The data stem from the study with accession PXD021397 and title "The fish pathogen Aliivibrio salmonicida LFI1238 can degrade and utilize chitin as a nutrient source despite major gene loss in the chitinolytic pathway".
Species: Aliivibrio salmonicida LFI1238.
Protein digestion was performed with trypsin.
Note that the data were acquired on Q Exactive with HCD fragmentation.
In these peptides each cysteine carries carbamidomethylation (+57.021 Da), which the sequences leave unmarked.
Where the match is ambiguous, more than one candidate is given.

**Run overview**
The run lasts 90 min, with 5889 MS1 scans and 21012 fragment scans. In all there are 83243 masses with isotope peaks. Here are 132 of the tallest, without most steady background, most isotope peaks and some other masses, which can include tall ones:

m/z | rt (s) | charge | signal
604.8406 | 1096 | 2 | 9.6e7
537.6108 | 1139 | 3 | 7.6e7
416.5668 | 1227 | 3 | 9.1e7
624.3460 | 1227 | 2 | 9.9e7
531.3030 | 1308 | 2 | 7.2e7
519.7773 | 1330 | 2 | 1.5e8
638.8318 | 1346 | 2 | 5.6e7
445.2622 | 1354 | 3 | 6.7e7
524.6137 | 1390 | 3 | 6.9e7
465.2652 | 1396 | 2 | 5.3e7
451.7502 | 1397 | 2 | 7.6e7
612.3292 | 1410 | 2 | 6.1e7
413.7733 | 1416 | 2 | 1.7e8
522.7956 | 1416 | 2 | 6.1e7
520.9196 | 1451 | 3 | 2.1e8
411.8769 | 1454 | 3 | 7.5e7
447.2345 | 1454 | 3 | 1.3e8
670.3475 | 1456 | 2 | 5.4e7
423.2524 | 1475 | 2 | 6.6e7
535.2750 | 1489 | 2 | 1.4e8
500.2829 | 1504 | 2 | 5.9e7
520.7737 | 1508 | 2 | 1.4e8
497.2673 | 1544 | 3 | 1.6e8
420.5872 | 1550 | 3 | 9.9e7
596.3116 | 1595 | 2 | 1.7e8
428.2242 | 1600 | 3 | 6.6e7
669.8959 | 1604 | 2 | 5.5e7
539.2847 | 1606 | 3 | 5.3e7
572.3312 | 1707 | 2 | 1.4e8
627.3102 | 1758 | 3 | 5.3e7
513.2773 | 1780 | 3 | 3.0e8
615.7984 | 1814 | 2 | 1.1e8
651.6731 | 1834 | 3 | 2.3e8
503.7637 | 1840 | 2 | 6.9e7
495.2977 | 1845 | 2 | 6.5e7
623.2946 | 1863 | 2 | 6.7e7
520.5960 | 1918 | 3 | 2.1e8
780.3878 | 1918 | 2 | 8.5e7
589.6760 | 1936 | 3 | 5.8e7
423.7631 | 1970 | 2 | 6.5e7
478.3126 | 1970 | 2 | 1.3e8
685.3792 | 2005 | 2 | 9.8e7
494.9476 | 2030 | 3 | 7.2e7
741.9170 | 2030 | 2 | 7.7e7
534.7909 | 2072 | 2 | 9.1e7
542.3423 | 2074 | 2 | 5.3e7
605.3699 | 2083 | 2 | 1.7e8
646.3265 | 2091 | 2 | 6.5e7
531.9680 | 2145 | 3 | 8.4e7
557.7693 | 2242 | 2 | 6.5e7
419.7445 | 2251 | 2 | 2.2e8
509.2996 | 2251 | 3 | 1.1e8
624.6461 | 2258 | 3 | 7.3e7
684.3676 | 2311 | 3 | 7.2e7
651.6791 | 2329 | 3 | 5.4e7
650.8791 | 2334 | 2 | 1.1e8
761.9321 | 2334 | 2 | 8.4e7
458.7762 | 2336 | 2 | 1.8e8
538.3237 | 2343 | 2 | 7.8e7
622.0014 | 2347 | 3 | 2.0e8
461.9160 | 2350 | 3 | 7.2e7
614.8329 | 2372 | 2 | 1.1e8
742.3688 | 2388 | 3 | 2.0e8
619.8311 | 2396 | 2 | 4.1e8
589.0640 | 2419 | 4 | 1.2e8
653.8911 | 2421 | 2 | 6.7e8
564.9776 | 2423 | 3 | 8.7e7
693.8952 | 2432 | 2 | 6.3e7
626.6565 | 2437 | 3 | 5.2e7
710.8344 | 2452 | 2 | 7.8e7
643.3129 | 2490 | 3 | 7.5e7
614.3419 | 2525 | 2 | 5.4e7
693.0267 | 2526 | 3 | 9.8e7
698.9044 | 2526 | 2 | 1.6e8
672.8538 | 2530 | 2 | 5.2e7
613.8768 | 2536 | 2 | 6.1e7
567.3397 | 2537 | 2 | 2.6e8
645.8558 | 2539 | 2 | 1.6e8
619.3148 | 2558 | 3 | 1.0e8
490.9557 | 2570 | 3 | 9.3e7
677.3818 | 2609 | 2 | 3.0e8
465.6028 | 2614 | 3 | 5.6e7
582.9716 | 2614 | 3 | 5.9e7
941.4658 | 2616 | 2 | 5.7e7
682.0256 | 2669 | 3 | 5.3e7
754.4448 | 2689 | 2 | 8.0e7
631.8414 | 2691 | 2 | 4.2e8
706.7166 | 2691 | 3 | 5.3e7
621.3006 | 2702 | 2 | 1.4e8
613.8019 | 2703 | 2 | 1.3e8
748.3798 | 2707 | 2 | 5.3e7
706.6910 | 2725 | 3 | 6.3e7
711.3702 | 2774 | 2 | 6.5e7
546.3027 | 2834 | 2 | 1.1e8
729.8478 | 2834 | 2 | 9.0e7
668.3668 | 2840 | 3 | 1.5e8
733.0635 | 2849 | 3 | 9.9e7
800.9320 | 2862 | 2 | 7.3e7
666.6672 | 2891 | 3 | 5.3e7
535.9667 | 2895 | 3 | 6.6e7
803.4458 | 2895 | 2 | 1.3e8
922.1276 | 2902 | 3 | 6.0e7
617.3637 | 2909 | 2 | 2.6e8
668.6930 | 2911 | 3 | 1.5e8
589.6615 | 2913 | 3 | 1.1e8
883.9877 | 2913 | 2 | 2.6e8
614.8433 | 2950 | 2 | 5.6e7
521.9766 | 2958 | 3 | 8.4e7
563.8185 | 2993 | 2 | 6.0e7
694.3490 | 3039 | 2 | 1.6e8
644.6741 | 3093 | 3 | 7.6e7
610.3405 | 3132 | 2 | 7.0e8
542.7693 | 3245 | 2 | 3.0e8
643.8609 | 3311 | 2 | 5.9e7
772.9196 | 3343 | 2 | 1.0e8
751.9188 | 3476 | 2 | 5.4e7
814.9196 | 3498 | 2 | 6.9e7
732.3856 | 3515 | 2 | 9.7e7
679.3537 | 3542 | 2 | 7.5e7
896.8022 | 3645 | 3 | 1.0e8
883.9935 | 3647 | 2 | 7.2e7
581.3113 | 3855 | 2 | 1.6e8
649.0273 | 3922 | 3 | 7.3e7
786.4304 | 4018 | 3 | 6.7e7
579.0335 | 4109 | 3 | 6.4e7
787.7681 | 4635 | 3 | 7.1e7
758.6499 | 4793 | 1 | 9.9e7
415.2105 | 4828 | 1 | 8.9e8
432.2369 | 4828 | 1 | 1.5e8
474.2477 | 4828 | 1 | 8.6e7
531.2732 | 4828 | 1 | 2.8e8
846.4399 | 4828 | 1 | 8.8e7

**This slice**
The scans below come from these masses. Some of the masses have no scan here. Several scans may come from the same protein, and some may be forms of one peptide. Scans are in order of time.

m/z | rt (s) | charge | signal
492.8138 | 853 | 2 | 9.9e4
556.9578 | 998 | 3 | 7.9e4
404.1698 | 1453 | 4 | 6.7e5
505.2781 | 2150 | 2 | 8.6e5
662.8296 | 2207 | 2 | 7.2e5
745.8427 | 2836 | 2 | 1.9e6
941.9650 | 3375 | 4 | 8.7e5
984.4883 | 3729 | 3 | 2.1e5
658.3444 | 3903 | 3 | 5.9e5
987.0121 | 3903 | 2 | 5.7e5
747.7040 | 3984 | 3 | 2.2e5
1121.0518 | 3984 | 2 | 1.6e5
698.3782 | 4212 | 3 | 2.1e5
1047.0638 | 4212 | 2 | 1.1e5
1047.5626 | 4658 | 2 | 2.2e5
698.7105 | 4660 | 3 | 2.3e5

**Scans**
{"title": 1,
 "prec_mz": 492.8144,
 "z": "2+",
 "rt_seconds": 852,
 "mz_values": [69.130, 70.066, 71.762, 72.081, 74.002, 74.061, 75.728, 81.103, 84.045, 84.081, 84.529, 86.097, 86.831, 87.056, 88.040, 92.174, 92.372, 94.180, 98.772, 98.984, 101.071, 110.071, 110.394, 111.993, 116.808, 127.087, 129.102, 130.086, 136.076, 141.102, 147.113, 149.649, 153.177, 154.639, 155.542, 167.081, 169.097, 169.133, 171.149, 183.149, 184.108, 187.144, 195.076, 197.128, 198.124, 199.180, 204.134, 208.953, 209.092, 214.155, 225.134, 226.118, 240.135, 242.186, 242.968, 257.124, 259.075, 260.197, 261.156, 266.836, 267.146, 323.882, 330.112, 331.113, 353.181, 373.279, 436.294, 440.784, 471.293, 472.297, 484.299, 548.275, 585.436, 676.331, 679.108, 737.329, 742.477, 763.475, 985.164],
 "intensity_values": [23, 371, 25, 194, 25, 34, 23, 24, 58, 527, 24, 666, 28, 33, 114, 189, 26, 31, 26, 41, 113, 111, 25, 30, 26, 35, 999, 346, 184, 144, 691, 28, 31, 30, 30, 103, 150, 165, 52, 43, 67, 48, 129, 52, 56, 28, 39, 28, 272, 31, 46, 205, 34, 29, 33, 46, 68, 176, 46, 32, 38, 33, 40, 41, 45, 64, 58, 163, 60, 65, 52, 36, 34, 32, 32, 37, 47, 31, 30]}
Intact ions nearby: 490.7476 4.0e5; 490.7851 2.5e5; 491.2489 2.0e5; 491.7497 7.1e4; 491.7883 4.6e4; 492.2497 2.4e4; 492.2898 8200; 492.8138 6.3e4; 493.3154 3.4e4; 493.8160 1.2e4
Peptide matches:
1) NKQQILLK (weak)
What each peak is:
129.102 y_1-H2O
147.113 y_1
86.097 immonium L/I
84.081 immonium K-NH3
130.086 y_1-NH3
226.118 b_2-NH3
260.197 y_2
101.071 immonium Q
373.279 y_3
84.045 immonium Q-NH3
484.299 prec-NH3(2+)
742.477 y_6
225.134 b_2-H2O
87.056 a_1
242.186 y_2-H2O

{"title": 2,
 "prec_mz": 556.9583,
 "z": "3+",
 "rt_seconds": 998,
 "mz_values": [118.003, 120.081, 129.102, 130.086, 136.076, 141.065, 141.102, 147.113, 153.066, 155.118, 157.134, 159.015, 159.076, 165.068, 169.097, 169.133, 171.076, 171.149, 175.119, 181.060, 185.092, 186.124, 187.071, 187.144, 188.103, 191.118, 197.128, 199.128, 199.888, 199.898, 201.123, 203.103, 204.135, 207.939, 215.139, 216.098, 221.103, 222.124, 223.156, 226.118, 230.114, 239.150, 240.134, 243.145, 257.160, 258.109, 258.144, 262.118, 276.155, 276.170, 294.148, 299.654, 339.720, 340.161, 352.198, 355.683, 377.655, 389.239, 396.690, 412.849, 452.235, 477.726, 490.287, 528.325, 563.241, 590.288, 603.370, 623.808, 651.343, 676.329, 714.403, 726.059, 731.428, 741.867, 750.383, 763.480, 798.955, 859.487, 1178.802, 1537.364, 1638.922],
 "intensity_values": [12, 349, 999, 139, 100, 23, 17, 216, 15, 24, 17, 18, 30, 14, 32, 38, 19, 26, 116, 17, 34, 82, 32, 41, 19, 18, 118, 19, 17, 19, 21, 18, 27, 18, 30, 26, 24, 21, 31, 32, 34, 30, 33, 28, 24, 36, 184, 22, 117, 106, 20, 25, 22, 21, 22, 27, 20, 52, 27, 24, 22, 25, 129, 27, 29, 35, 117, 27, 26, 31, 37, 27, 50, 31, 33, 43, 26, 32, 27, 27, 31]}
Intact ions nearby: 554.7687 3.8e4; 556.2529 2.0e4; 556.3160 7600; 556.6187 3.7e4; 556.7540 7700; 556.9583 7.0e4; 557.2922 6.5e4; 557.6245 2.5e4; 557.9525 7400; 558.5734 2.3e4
Peptide matches:
1) FKGTM(+15.99)QTQQLTIEK (very strong)
What each peak is:
129.102 y_1-H2O
120.081 immonium F
147.113 y_1
258.144 y_2-H2O
130.086 y_1-NH3
490.287 y_4
276.155 y_2
603.370 y_5
276.170 b_2
389.239 y_3
731.428 y_6
714.403 y_6-NH3
590.288 b_10(2+)
859.487 y_7
396.690 b_7-H2O(2+)

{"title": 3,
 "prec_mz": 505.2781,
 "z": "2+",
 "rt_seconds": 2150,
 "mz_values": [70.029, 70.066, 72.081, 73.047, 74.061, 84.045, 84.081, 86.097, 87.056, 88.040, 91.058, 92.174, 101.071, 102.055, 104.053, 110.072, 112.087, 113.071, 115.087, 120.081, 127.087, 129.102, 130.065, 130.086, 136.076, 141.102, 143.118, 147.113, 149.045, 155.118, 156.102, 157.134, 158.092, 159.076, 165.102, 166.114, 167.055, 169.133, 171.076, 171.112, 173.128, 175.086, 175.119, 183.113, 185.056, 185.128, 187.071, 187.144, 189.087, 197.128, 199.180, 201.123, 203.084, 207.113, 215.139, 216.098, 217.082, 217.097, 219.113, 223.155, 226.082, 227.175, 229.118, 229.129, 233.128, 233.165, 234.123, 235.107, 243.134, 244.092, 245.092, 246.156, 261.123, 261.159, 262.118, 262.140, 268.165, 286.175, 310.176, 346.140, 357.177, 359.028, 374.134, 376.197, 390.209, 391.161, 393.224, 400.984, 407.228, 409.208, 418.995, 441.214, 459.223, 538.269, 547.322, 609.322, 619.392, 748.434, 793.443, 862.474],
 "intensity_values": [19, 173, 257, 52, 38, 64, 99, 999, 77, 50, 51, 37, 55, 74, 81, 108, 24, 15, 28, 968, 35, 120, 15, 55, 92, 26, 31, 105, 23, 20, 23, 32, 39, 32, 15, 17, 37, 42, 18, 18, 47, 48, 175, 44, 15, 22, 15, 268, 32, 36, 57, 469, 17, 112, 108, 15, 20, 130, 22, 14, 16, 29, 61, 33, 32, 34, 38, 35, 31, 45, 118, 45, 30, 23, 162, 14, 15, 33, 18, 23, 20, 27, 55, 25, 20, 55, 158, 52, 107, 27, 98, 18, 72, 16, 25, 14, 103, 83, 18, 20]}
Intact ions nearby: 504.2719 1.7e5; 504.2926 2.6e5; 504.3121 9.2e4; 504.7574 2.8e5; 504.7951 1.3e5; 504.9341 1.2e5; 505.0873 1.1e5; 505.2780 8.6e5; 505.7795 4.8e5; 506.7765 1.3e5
Peptide matches:
1) FNELIFAR (very strong)
What each peak is:
86.097 immonium L/I
120.081 immonium F
175.119 y_1
262.118 b_2
393.224 y_3
245.092 b_2-NH3
215.139 internal EL-CO
619.392 y_5
748.434 y_6
87.056 immonium N
102.055 immonium E
84.045 immonium E-H2O
199.180 internal LI-CO
391.161 b_3
374.134 b_3-NH3
246.156 y_2
244.092 internal NE
158.092 y_1-NH3
234.123 a_2
233.165 internal IF-CO
229.129 y_2-NH3
243.134 internal EL
227.175 internal LI
376.197 y_3-NH3
112.087 immonium R-NH3
261.159 internal IF
219.113 internal FA
357.177 internal NEL
862.474 y_7
226.082 internal NE-H2O
216.098 internal NE-CO

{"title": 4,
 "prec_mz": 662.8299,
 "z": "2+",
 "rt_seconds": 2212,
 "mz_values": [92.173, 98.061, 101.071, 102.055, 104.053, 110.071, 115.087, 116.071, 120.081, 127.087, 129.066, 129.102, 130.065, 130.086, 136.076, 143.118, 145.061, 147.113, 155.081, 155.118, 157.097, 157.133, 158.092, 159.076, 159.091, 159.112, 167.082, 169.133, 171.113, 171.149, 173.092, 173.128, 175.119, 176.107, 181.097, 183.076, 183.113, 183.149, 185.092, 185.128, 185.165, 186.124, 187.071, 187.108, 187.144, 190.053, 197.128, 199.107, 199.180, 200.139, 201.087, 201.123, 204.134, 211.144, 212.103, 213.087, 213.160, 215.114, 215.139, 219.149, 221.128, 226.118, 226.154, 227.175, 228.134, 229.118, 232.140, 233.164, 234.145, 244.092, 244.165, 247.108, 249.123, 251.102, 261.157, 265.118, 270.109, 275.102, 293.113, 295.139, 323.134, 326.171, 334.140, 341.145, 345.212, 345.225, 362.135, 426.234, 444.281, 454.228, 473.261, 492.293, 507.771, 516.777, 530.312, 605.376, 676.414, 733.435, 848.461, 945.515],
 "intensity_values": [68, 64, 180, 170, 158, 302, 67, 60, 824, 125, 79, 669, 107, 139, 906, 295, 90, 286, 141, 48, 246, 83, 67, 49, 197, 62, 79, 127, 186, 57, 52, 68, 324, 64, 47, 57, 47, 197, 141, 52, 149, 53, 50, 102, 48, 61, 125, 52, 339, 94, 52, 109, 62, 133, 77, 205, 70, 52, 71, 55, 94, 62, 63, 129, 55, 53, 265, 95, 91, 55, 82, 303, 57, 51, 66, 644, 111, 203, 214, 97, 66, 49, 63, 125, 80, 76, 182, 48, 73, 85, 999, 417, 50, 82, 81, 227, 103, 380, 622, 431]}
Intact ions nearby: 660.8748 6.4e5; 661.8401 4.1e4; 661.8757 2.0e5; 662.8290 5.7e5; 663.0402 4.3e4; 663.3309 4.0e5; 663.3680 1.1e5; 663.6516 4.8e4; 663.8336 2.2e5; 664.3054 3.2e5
Peptide matches:
1) EYSPN(+0.98)GAIFIGR (very strong)
What each peak is:
473.261 y_9(2+)
136.076 immonium Y
120.081 immonium F
265.118 a_2
848.461 y_8
945.515 y_9
492.293 y_4
733.435 y_7
175.119 y_1
143.118 internal IG-CO
232.140 y_2
157.097 internal SP-CO
605.376 y_5
293.113 b_2
213.087 internal PN(+0.98)
275.102 b_2-H2O
171.113 internal IG
362.135 b_3-H2O
101.071 internal GA-CO
102.055 a_1
185.092 internal SP
341.145 internal PN(+0.98)GA
270.109 internal PN(+0.98)G
676.414 y_6
454.228 internal PN(+0.98)GAI
157.133 internal AI-CO
516.777 y_10(2+)
129.066 internal GA
167.082 internal SP-H2O
345.225 y_3
158.092 y_1-NH3
244.092 internal N(+0.98)GA
215.114 y_2-NH3
185.128 internal AI
251.102 internal YS
507.771 y_10-H2O(2+)

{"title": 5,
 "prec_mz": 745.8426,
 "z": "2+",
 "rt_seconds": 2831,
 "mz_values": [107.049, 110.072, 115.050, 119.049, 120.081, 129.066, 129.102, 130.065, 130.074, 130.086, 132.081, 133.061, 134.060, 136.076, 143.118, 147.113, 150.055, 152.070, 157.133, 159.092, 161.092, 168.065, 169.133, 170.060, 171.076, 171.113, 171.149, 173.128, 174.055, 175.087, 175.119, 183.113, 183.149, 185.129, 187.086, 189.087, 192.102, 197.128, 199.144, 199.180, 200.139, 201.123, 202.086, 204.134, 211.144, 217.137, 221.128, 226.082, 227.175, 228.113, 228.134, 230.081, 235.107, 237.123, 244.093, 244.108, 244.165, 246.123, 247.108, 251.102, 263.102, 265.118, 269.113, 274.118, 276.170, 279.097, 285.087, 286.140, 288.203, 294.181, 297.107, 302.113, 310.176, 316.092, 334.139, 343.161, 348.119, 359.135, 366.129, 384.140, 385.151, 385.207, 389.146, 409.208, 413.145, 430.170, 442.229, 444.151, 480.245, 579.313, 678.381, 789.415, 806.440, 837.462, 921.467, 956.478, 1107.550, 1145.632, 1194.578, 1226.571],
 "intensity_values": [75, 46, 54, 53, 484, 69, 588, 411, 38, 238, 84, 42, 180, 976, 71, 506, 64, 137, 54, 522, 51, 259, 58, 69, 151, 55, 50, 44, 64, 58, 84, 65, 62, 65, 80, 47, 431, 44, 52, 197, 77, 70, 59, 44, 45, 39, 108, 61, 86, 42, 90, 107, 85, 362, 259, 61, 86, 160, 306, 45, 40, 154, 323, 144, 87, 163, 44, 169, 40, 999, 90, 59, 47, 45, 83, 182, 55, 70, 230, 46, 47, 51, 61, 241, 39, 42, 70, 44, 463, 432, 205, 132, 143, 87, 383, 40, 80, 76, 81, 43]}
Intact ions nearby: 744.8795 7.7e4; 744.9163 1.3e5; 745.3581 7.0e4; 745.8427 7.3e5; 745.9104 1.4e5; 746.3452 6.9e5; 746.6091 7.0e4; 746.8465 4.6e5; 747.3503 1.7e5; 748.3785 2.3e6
Peptide matches: no peptide assigned

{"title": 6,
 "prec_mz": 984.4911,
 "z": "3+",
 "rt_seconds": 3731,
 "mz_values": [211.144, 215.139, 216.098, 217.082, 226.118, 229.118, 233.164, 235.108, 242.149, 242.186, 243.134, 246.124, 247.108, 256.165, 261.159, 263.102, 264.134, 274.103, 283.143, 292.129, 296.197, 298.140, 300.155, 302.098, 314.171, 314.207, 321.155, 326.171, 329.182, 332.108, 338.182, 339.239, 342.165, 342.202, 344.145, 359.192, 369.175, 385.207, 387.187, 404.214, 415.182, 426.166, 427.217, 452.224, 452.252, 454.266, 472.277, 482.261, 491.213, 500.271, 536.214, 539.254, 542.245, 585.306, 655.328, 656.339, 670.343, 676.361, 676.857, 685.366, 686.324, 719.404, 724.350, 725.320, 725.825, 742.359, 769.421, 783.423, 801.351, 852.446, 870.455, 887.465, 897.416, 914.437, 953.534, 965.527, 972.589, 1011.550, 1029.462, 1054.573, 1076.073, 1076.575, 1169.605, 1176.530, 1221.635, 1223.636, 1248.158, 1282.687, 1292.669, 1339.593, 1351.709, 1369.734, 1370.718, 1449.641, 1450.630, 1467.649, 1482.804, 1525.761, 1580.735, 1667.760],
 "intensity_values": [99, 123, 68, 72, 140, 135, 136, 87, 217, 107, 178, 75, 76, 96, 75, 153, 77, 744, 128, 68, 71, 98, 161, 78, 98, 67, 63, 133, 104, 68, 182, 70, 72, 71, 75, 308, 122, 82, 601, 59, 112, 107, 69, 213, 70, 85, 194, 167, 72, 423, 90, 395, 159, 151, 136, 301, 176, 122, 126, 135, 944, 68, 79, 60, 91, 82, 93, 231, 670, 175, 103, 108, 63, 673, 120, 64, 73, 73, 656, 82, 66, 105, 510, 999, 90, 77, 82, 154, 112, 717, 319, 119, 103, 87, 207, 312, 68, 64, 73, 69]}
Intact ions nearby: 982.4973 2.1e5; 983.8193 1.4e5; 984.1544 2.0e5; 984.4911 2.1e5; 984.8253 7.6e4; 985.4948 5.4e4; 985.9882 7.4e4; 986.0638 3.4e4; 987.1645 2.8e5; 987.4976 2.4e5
Peptide matches:
1) SADLIKPIDTDLSLQYFDLDFSNYR via the M+2 peak (very strong)
What each peak is:
1176.530 y_9
686.324 y_5
274.103 b_3
1339.593 y_10
914.437 y_7
801.351 y_6
1029.462 y_8
387.187 b_4
1169.605 b_11
500.271 b_5
539.254 y_4
1351.709 b_13-H2O
1467.649 y_11
359.192 a_4
242.149 internal LQ
452.224 y_3
1450.630 y_11-NH3
472.277 a_5
338.182 y_2
482.261 b_5-H2O
300.155 internal ADL
542.245 internal PIDTD
1282.687 b_12
263.102 internal FD
585.306 b_11(2+)
655.328 internal PIDTDL
685.366 b_13(2+)
229.118 internal DL
326.171 internal PID
676.857 b_13-H2O(2+) 13C
369.175 b_4-H2O
676.361 b_13-H2O(2+)
953.534 b_9
887.465 b_16(2+)
426.166 internal YFD
242.186 internal IK
329.182 internal SLQ
211.144 internal PI
725.825 y_11-H2O(2+) 13C
235.108 internal FS
1449.641 y_11-H2O
454.266 internal KPID
1054.573 b_10
264.134 internal QY-CO
344.145 internal DLD
1580.735 y_12
217.082 internal DT
491.213 internal FDLD
296.197 internal LSL-H2O
342.202 internal DLI
339.239 internal IKP
1667.760 y_13
427.217 internal PIDT
292.129 internal QY
1482.804 b_14
332.108 internal DTD
314.207 internal LSL
321.155 y_2-NH3
897.416 y_7-NH3
725.320 y_11-H2O(2+)

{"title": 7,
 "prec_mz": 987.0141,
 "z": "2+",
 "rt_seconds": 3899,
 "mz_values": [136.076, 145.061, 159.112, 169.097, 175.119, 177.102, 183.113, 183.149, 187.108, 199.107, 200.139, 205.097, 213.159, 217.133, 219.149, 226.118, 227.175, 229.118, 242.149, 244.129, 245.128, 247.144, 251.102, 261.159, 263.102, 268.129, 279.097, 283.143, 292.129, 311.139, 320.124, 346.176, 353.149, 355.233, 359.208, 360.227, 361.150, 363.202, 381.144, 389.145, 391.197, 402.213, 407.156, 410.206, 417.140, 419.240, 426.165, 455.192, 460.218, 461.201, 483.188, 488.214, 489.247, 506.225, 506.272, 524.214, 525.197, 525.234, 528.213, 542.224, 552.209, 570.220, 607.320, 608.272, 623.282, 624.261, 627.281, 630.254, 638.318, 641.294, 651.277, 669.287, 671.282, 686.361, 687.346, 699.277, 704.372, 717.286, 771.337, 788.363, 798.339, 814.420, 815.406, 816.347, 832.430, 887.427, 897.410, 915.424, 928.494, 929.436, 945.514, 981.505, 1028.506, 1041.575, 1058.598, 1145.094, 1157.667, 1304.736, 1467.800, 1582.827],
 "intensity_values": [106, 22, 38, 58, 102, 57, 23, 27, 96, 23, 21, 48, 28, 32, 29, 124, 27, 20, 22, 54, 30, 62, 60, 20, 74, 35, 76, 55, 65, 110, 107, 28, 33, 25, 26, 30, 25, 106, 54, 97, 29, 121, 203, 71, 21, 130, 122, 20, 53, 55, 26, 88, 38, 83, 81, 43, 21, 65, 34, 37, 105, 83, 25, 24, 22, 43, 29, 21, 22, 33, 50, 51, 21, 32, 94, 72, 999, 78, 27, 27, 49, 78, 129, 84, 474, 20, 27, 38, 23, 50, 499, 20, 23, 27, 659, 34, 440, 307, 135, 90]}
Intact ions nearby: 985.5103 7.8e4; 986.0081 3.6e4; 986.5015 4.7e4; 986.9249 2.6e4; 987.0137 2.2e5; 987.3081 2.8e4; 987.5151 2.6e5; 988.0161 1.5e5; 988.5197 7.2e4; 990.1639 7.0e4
Peptide matches:
1) VSGFDYFVLLQPTSPFR (very strong)
What each peak is:
704.372 y_6
1058.598 y_9
945.514 y_8
832.430 y_7
1157.667 y_10
1304.736 y_11
407.156 internal SGFD
1467.800 y_12
419.240 y_3
815.406 y_7-NH3
226.118 b_3-H2O
426.165 internal FDY
402.213 y_3-NH3
311.139 internal YF
320.124 internal GFD
136.076 immonium Y
363.202 a_4
175.119 y_1
187.108 b_2
687.346 y_6-NH3
1582.827 y_13
488.214 b_5-H2O
506.225 b_5
506.272 y_4
814.420 y_7-H2O
279.097 internal DY
263.102 internal FD
410.206 internal YFV
525.234 internal DYFV
292.129 internal SGF
247.144 internal FV
251.102 internal DY-CO
169.097 b_2-H2O
177.102 internal GF-CO
283.143 internal YF-CO
244.129 b_3
669.287 b_6
651.277 b_6-H2O
798.339 b_7-H2O
205.097 internal GF
159.112 a_2
915.424 b_8
489.247 y_4-NH3
641.294 a_6
217.133 internal PF-CO
686.361 y_6-H2O
360.227 internal FVL
245.128 internal PF
219.149 internal FV-CO
391.197 b_4
213.159 internal VL
897.410 b_8-H2O
227.175 internal LL
1041.575 y_9-NH3
483.188 internal GFDY
607.320 y_5
355.233 internal LLQ
1028.506 b_9
928.494 y_8-NH3
199.107 internal PT
242.149 internal LQ
145.061 internal SG
887.427 a_8

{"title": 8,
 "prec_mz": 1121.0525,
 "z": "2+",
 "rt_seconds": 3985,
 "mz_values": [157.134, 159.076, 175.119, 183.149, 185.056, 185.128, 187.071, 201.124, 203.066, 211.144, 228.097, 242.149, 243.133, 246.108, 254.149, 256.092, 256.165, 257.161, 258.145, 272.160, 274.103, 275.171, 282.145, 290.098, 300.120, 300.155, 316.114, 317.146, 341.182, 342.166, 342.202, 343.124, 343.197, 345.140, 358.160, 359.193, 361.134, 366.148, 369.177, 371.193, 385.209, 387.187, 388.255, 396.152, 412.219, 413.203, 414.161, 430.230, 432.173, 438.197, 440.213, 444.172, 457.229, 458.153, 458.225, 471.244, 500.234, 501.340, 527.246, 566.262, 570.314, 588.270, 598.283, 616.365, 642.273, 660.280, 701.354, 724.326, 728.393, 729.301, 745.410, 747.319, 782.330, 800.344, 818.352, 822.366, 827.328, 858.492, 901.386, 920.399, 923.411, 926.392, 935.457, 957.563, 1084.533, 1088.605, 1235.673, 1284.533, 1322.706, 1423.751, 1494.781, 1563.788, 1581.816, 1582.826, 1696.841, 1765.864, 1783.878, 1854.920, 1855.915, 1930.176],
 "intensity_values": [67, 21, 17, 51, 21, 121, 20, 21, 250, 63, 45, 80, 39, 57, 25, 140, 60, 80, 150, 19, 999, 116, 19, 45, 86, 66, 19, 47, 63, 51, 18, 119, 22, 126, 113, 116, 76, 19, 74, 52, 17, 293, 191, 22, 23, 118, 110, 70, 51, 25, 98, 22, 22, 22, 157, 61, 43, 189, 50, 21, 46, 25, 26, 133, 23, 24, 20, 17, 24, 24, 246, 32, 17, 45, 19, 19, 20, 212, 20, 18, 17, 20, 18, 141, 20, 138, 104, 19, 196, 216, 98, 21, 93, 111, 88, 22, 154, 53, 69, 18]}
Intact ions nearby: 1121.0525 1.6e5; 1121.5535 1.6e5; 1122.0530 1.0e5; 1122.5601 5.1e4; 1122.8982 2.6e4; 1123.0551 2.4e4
Peptide matches:
1) SDALASDSATSFMVIEDILQK (very strong)
What each peak is:
274.103 b_3
387.187 b_4
203.066 b_2
745.410 y_6
1423.751 y_12
858.492 y_7
1322.706 y_11
388.255 y_3
501.340 y_4
458.225 b_5
1783.878 y_16
258.145 y_2-NH3
957.563 y_8
256.092 b_3-H2O
1088.605 y_9
616.365 y_5
185.128 internal AL
275.171 y_2
359.193 a_4
358.160 internal IED
1582.826 y_14 13C
1235.673 y_10
440.213 b_5-H2O
1494.781 y_13
1581.816 y_14
1696.841 y_15
242.149 internal LQ
257.161 y_2-H2O
361.134 internal ASDS
369.177 b_4-H2O
430.230 a_5
1855.915 y_17 13C
157.134 internal AL-CO
300.155 internal DAL
471.244 internal IEDI
256.165 internal ALA
246.108 a_3
1854.920 y_17
371.193 internal DALA
527.246 b_6-H2O
800.344 b_9-H2O
290.098 internal SDS
243.133 internal IE
747.319 b_8
254.149 internal LAS-H2O
660.280 b_7
729.301 b_8-H2O
642.273 b_7-H2O
457.229 internal VIED
343.197 internal ALAS
1765.864 y_16-H2O
159.076 internal AS
185.056 b_2-H2O
901.386 b_10-H2O
187.071 internal DA
818.352 b_9
1284.533 b_13
272.160 internal LAS
366.148 internal SFM
342.202 internal VIE

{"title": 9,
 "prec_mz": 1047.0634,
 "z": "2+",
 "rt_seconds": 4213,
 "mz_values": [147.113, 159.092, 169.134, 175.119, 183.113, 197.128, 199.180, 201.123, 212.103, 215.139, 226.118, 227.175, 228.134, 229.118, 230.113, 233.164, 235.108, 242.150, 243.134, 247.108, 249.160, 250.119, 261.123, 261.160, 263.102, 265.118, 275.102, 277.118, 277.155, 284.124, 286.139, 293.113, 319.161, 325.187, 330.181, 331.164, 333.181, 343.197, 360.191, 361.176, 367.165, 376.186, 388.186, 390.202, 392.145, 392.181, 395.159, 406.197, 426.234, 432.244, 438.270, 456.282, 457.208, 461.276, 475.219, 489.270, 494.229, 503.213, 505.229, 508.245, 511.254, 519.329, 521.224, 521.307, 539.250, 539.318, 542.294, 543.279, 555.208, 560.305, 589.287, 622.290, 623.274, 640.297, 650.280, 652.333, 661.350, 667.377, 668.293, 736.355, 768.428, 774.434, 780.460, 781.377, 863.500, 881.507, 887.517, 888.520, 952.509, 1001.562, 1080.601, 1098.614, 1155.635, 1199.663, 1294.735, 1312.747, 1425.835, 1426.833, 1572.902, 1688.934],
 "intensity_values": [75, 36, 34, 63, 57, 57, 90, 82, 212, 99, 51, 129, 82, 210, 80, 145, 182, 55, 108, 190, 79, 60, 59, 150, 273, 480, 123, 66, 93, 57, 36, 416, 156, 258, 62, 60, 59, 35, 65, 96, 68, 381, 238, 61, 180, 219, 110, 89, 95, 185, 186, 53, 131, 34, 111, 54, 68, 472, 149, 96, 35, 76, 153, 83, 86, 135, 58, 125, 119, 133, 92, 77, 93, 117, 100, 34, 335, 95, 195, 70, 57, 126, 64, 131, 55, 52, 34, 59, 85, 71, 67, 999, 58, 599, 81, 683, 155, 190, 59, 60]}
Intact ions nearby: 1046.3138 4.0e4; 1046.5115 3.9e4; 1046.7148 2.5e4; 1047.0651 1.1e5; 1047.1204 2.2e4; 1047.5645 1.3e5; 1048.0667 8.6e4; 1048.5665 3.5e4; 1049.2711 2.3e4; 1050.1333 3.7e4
Peptide matches:
1) EYLDFILTPNLLTQLGDK (very strong)
What each peak is:
1098.614 y_10
1312.747 y_12
1199.663 y_11
265.118 a_2
503.213 b_4-H2O
293.113 b_2
376.186 internal LDF
661.350 y_6
263.102 internal DF
325.187 internal PNL
388.186 b_3-H2O
392.181 internal YLD
212.103 internal PN
229.118 internal LD
668.293 b_5
1426.833 y_13 13C
438.270 internal PNLL
432.244 y_4
235.108 internal DF-CO
319.161 y_3
1425.835 y_13
521.224 b_4
261.160 internal FI
233.164 internal FI-CO
539.318 internal PNLLT
560.305 y_5
781.377 b_6
227.175 internal IL
774.434 y_7
543.279 y_5-NH3
275.102 b_2-H2O
640.297 a_5
650.280 b_5-H2O
215.139 internal LT
667.377 internal PNLLTQ
426.234 internal LTPN
277.155 internal YL
199.180 internal IL-CO
406.197 b_3
539.250 internal YLDF
201.123 internal LD-CO
228.134 internal NL
1294.735 y_12-H2O
230.113 internal TQ
249.160 internal YL-CO
147.113 y_1
1001.562 y_9
1080.601 y_10-H2O
1572.902 y_14
542.294 y_5-H2O
197.128 internal LT-H2O
242.150 internal QL
489.270 internal LDFI
456.282 internal LLTQ
286.139 internal LGD
343.197 internal LTQ
887.517 y_8

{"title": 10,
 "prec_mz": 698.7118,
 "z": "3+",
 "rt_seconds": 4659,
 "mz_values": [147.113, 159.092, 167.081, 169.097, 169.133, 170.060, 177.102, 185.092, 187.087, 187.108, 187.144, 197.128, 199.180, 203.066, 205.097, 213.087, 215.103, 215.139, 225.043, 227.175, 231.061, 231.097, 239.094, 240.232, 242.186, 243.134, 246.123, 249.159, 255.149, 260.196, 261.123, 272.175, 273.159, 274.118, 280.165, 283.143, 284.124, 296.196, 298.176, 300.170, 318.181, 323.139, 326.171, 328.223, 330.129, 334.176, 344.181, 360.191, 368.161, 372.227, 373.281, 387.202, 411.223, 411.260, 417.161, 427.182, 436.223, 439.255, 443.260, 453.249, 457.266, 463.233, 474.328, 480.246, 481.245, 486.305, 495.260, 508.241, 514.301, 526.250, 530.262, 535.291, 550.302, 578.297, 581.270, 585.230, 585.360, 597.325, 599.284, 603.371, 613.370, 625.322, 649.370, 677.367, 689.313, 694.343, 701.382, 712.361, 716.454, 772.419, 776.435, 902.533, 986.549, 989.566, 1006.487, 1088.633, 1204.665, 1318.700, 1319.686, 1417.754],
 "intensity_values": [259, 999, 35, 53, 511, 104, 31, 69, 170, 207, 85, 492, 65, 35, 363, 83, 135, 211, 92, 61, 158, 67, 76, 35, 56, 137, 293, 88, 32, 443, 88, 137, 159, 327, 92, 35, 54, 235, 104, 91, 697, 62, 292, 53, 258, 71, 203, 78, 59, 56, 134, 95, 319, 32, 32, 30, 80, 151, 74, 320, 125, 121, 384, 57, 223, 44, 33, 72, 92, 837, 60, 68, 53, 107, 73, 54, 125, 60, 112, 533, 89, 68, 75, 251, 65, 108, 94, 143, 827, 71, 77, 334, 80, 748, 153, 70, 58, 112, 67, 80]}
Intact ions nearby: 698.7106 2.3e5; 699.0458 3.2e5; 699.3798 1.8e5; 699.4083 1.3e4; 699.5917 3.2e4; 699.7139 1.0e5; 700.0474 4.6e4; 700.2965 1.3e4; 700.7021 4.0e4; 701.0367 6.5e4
Peptide matches:
1) FGLYPVVDDVSWIETLLK (very strong)
What each peak is:
159.092 immonium W
526.250 internal PVVDD
716.454 y_6
989.566 y_8
318.181 b_3
603.371 y_5
169.133 internal PV-CO
197.128 internal PV
260.196 y_2
474.328 y_4
205.097 b_2
902.533 y_7
274.118 internal SW
453.249 a_4
411.223 internal PVVD
246.123 internal SW-CO
326.171 internal IET-H2O
147.113 y_1
330.129 internal VDD
677.367 b_6
296.196 internal PVV
481.245 b_4
215.139 internal TL
187.108 internal VS
344.181 internal IET
187.087 b_2-H2O
231.061 internal DD
1006.487 b_9
243.134 internal IE
215.103 internal VD
373.281 y_3
585.360 y_5-H2O
457.266 internal IETL
463.233 b_4-H2O
1318.700 y_11
578.297 b_5
387.202 internal SWI
300.170 b_3-H2O
261.123 internal YP
187.144 y_3(2+)
213.087 internal ET-H2O
1417.754 y_12
360.191 internal YPV
776.435 b_7
649.370 a_6
443.260 y_7-NH3(2+)
334.176 internal GLY
1088.633 y_9
625.322 internal PVVDDV
231.097 internal ET
199.180 internal LL-CO
227.175 internal LL
530.262 internal WIET
242.186 y_2-H2O
169.097 internal VS-H2O
550.302 a_5
328.223 internal TLL
203.066 internal DD-CO
417.161 internal DDVS
177.102 a_2

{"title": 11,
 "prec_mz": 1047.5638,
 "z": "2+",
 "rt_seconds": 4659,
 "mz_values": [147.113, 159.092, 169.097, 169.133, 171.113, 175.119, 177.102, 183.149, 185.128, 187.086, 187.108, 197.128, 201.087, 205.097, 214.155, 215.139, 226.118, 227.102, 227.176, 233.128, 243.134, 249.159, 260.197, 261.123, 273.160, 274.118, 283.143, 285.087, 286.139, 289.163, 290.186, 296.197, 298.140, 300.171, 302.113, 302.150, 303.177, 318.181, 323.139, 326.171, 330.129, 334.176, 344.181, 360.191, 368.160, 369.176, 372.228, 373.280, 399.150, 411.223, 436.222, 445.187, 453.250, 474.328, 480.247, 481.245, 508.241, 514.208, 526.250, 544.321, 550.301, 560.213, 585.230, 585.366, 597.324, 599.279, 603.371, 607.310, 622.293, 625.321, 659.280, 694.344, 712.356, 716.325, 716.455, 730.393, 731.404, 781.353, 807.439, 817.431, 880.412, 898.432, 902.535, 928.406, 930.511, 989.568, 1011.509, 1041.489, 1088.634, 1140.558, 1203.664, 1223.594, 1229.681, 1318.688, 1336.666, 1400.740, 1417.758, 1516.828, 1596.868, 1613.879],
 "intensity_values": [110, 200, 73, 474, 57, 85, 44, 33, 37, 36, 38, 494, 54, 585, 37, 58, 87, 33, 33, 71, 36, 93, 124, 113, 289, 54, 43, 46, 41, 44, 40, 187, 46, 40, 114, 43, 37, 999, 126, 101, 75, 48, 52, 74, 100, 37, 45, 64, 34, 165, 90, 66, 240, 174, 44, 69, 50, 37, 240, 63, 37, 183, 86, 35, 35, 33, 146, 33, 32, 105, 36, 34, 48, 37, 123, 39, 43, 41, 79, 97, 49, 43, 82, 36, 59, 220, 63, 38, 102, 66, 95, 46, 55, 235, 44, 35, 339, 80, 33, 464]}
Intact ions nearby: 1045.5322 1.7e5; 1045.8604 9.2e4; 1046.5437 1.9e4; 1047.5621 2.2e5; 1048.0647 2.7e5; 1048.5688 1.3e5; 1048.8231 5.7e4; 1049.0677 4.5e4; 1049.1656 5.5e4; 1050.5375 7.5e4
Same neutral mass as scan 10, at another charge and at about the same time. Recurring here: scan 10's y_4, y_5, y_6, y_7, y_8, y_9, y_11 and y_12.
Peptide matches:
1) FGLYPVVDDVSWIETLLK (very strong)
What each peak is:
318.181 b_3
205.097 b_2
197.128 internal PV
169.133 internal PV-CO
1613.879 y_14
1417.758 y_12
526.250 internal PVVDD
453.250 a_4
1318.688 y_11
989.568 y_8
159.092 immonium W
296.197 internal PVV
474.328 y_4
411.223 internal PVVD
603.371 y_5
260.197 y_2
716.455 y_6
261.123 internal YP
147.113 y_1
625.321 internal PVVDDV
1088.634 y_9
326.171 internal IET-H2O
1203.664 y_10
902.535 y_7
1516.828 y_13
807.439 y_14(2+)
330.129 internal VDD
360.191 internal YPV
169.097 internal VS-H2O
233.128 internal YP-CO
481.245 b_4
373.280 y_3
215.139 internal TL
171.113 internal GL
274.118 internal SW
344.181 internal IET
334.176 internal GLY
177.102 a_2
290.186 a_3
300.171 b_3-H2O
187.108 internal VS
243.134 internal IE
187.086 b_2-H2O
585.366 y_5-H2O
1400.740 y_12-NH3
227.176 internal LL

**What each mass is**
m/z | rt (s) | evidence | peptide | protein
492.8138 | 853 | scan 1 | NKQQILLK (uncertain) | neuA, if the peptide is right
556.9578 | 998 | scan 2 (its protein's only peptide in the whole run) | FKGTM(+15.99)QTQQLTIEK | Polymer-forming cytoskeletal protein (B6ERM5) (rests on one peptide)
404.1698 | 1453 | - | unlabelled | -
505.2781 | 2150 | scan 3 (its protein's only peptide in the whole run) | FNELIFAR | rlmM (rests on one peptide)
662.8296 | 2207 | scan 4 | EYSPN(+0.98)GAIFIGR | neuA
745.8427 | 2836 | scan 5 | unlabelled | -
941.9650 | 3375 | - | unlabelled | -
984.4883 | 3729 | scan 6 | SADLIKPIDTDLSLQYFDLDFSNYR via the M+2 peak | neuA
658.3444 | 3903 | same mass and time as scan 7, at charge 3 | VSGFDYFVLLQPTSPFR | neuA
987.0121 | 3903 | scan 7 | VSGFDYFVLLQPTSPFR | neuA
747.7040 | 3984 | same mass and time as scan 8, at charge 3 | SDALASDSATSFMVIEDILQK | neuA
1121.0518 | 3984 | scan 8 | SDALASDSATSFMVIEDILQK | neuA
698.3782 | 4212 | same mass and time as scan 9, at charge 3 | EYLDFILTPNLLTQLGDK | neuA
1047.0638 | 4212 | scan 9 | EYLDFILTPNLLTQLGDK | neuA
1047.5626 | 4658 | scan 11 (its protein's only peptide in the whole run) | FGLYPVVDDVSWIETLLK | thiE (rests on one peptide)
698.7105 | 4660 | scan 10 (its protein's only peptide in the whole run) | FGLYPVVDDVSWIETLLK | thiE (rests on one peptide)

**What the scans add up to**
- Scans 4, 6, 7, 8 and 9: 5 peptides of N-acylneuraminate cytidylyltransferase (neuA, B6EHC0). These scans cover residues 72-109, 139-163, 169-180 and 284-301 of its 417 residues. Scan 1 may belong here too.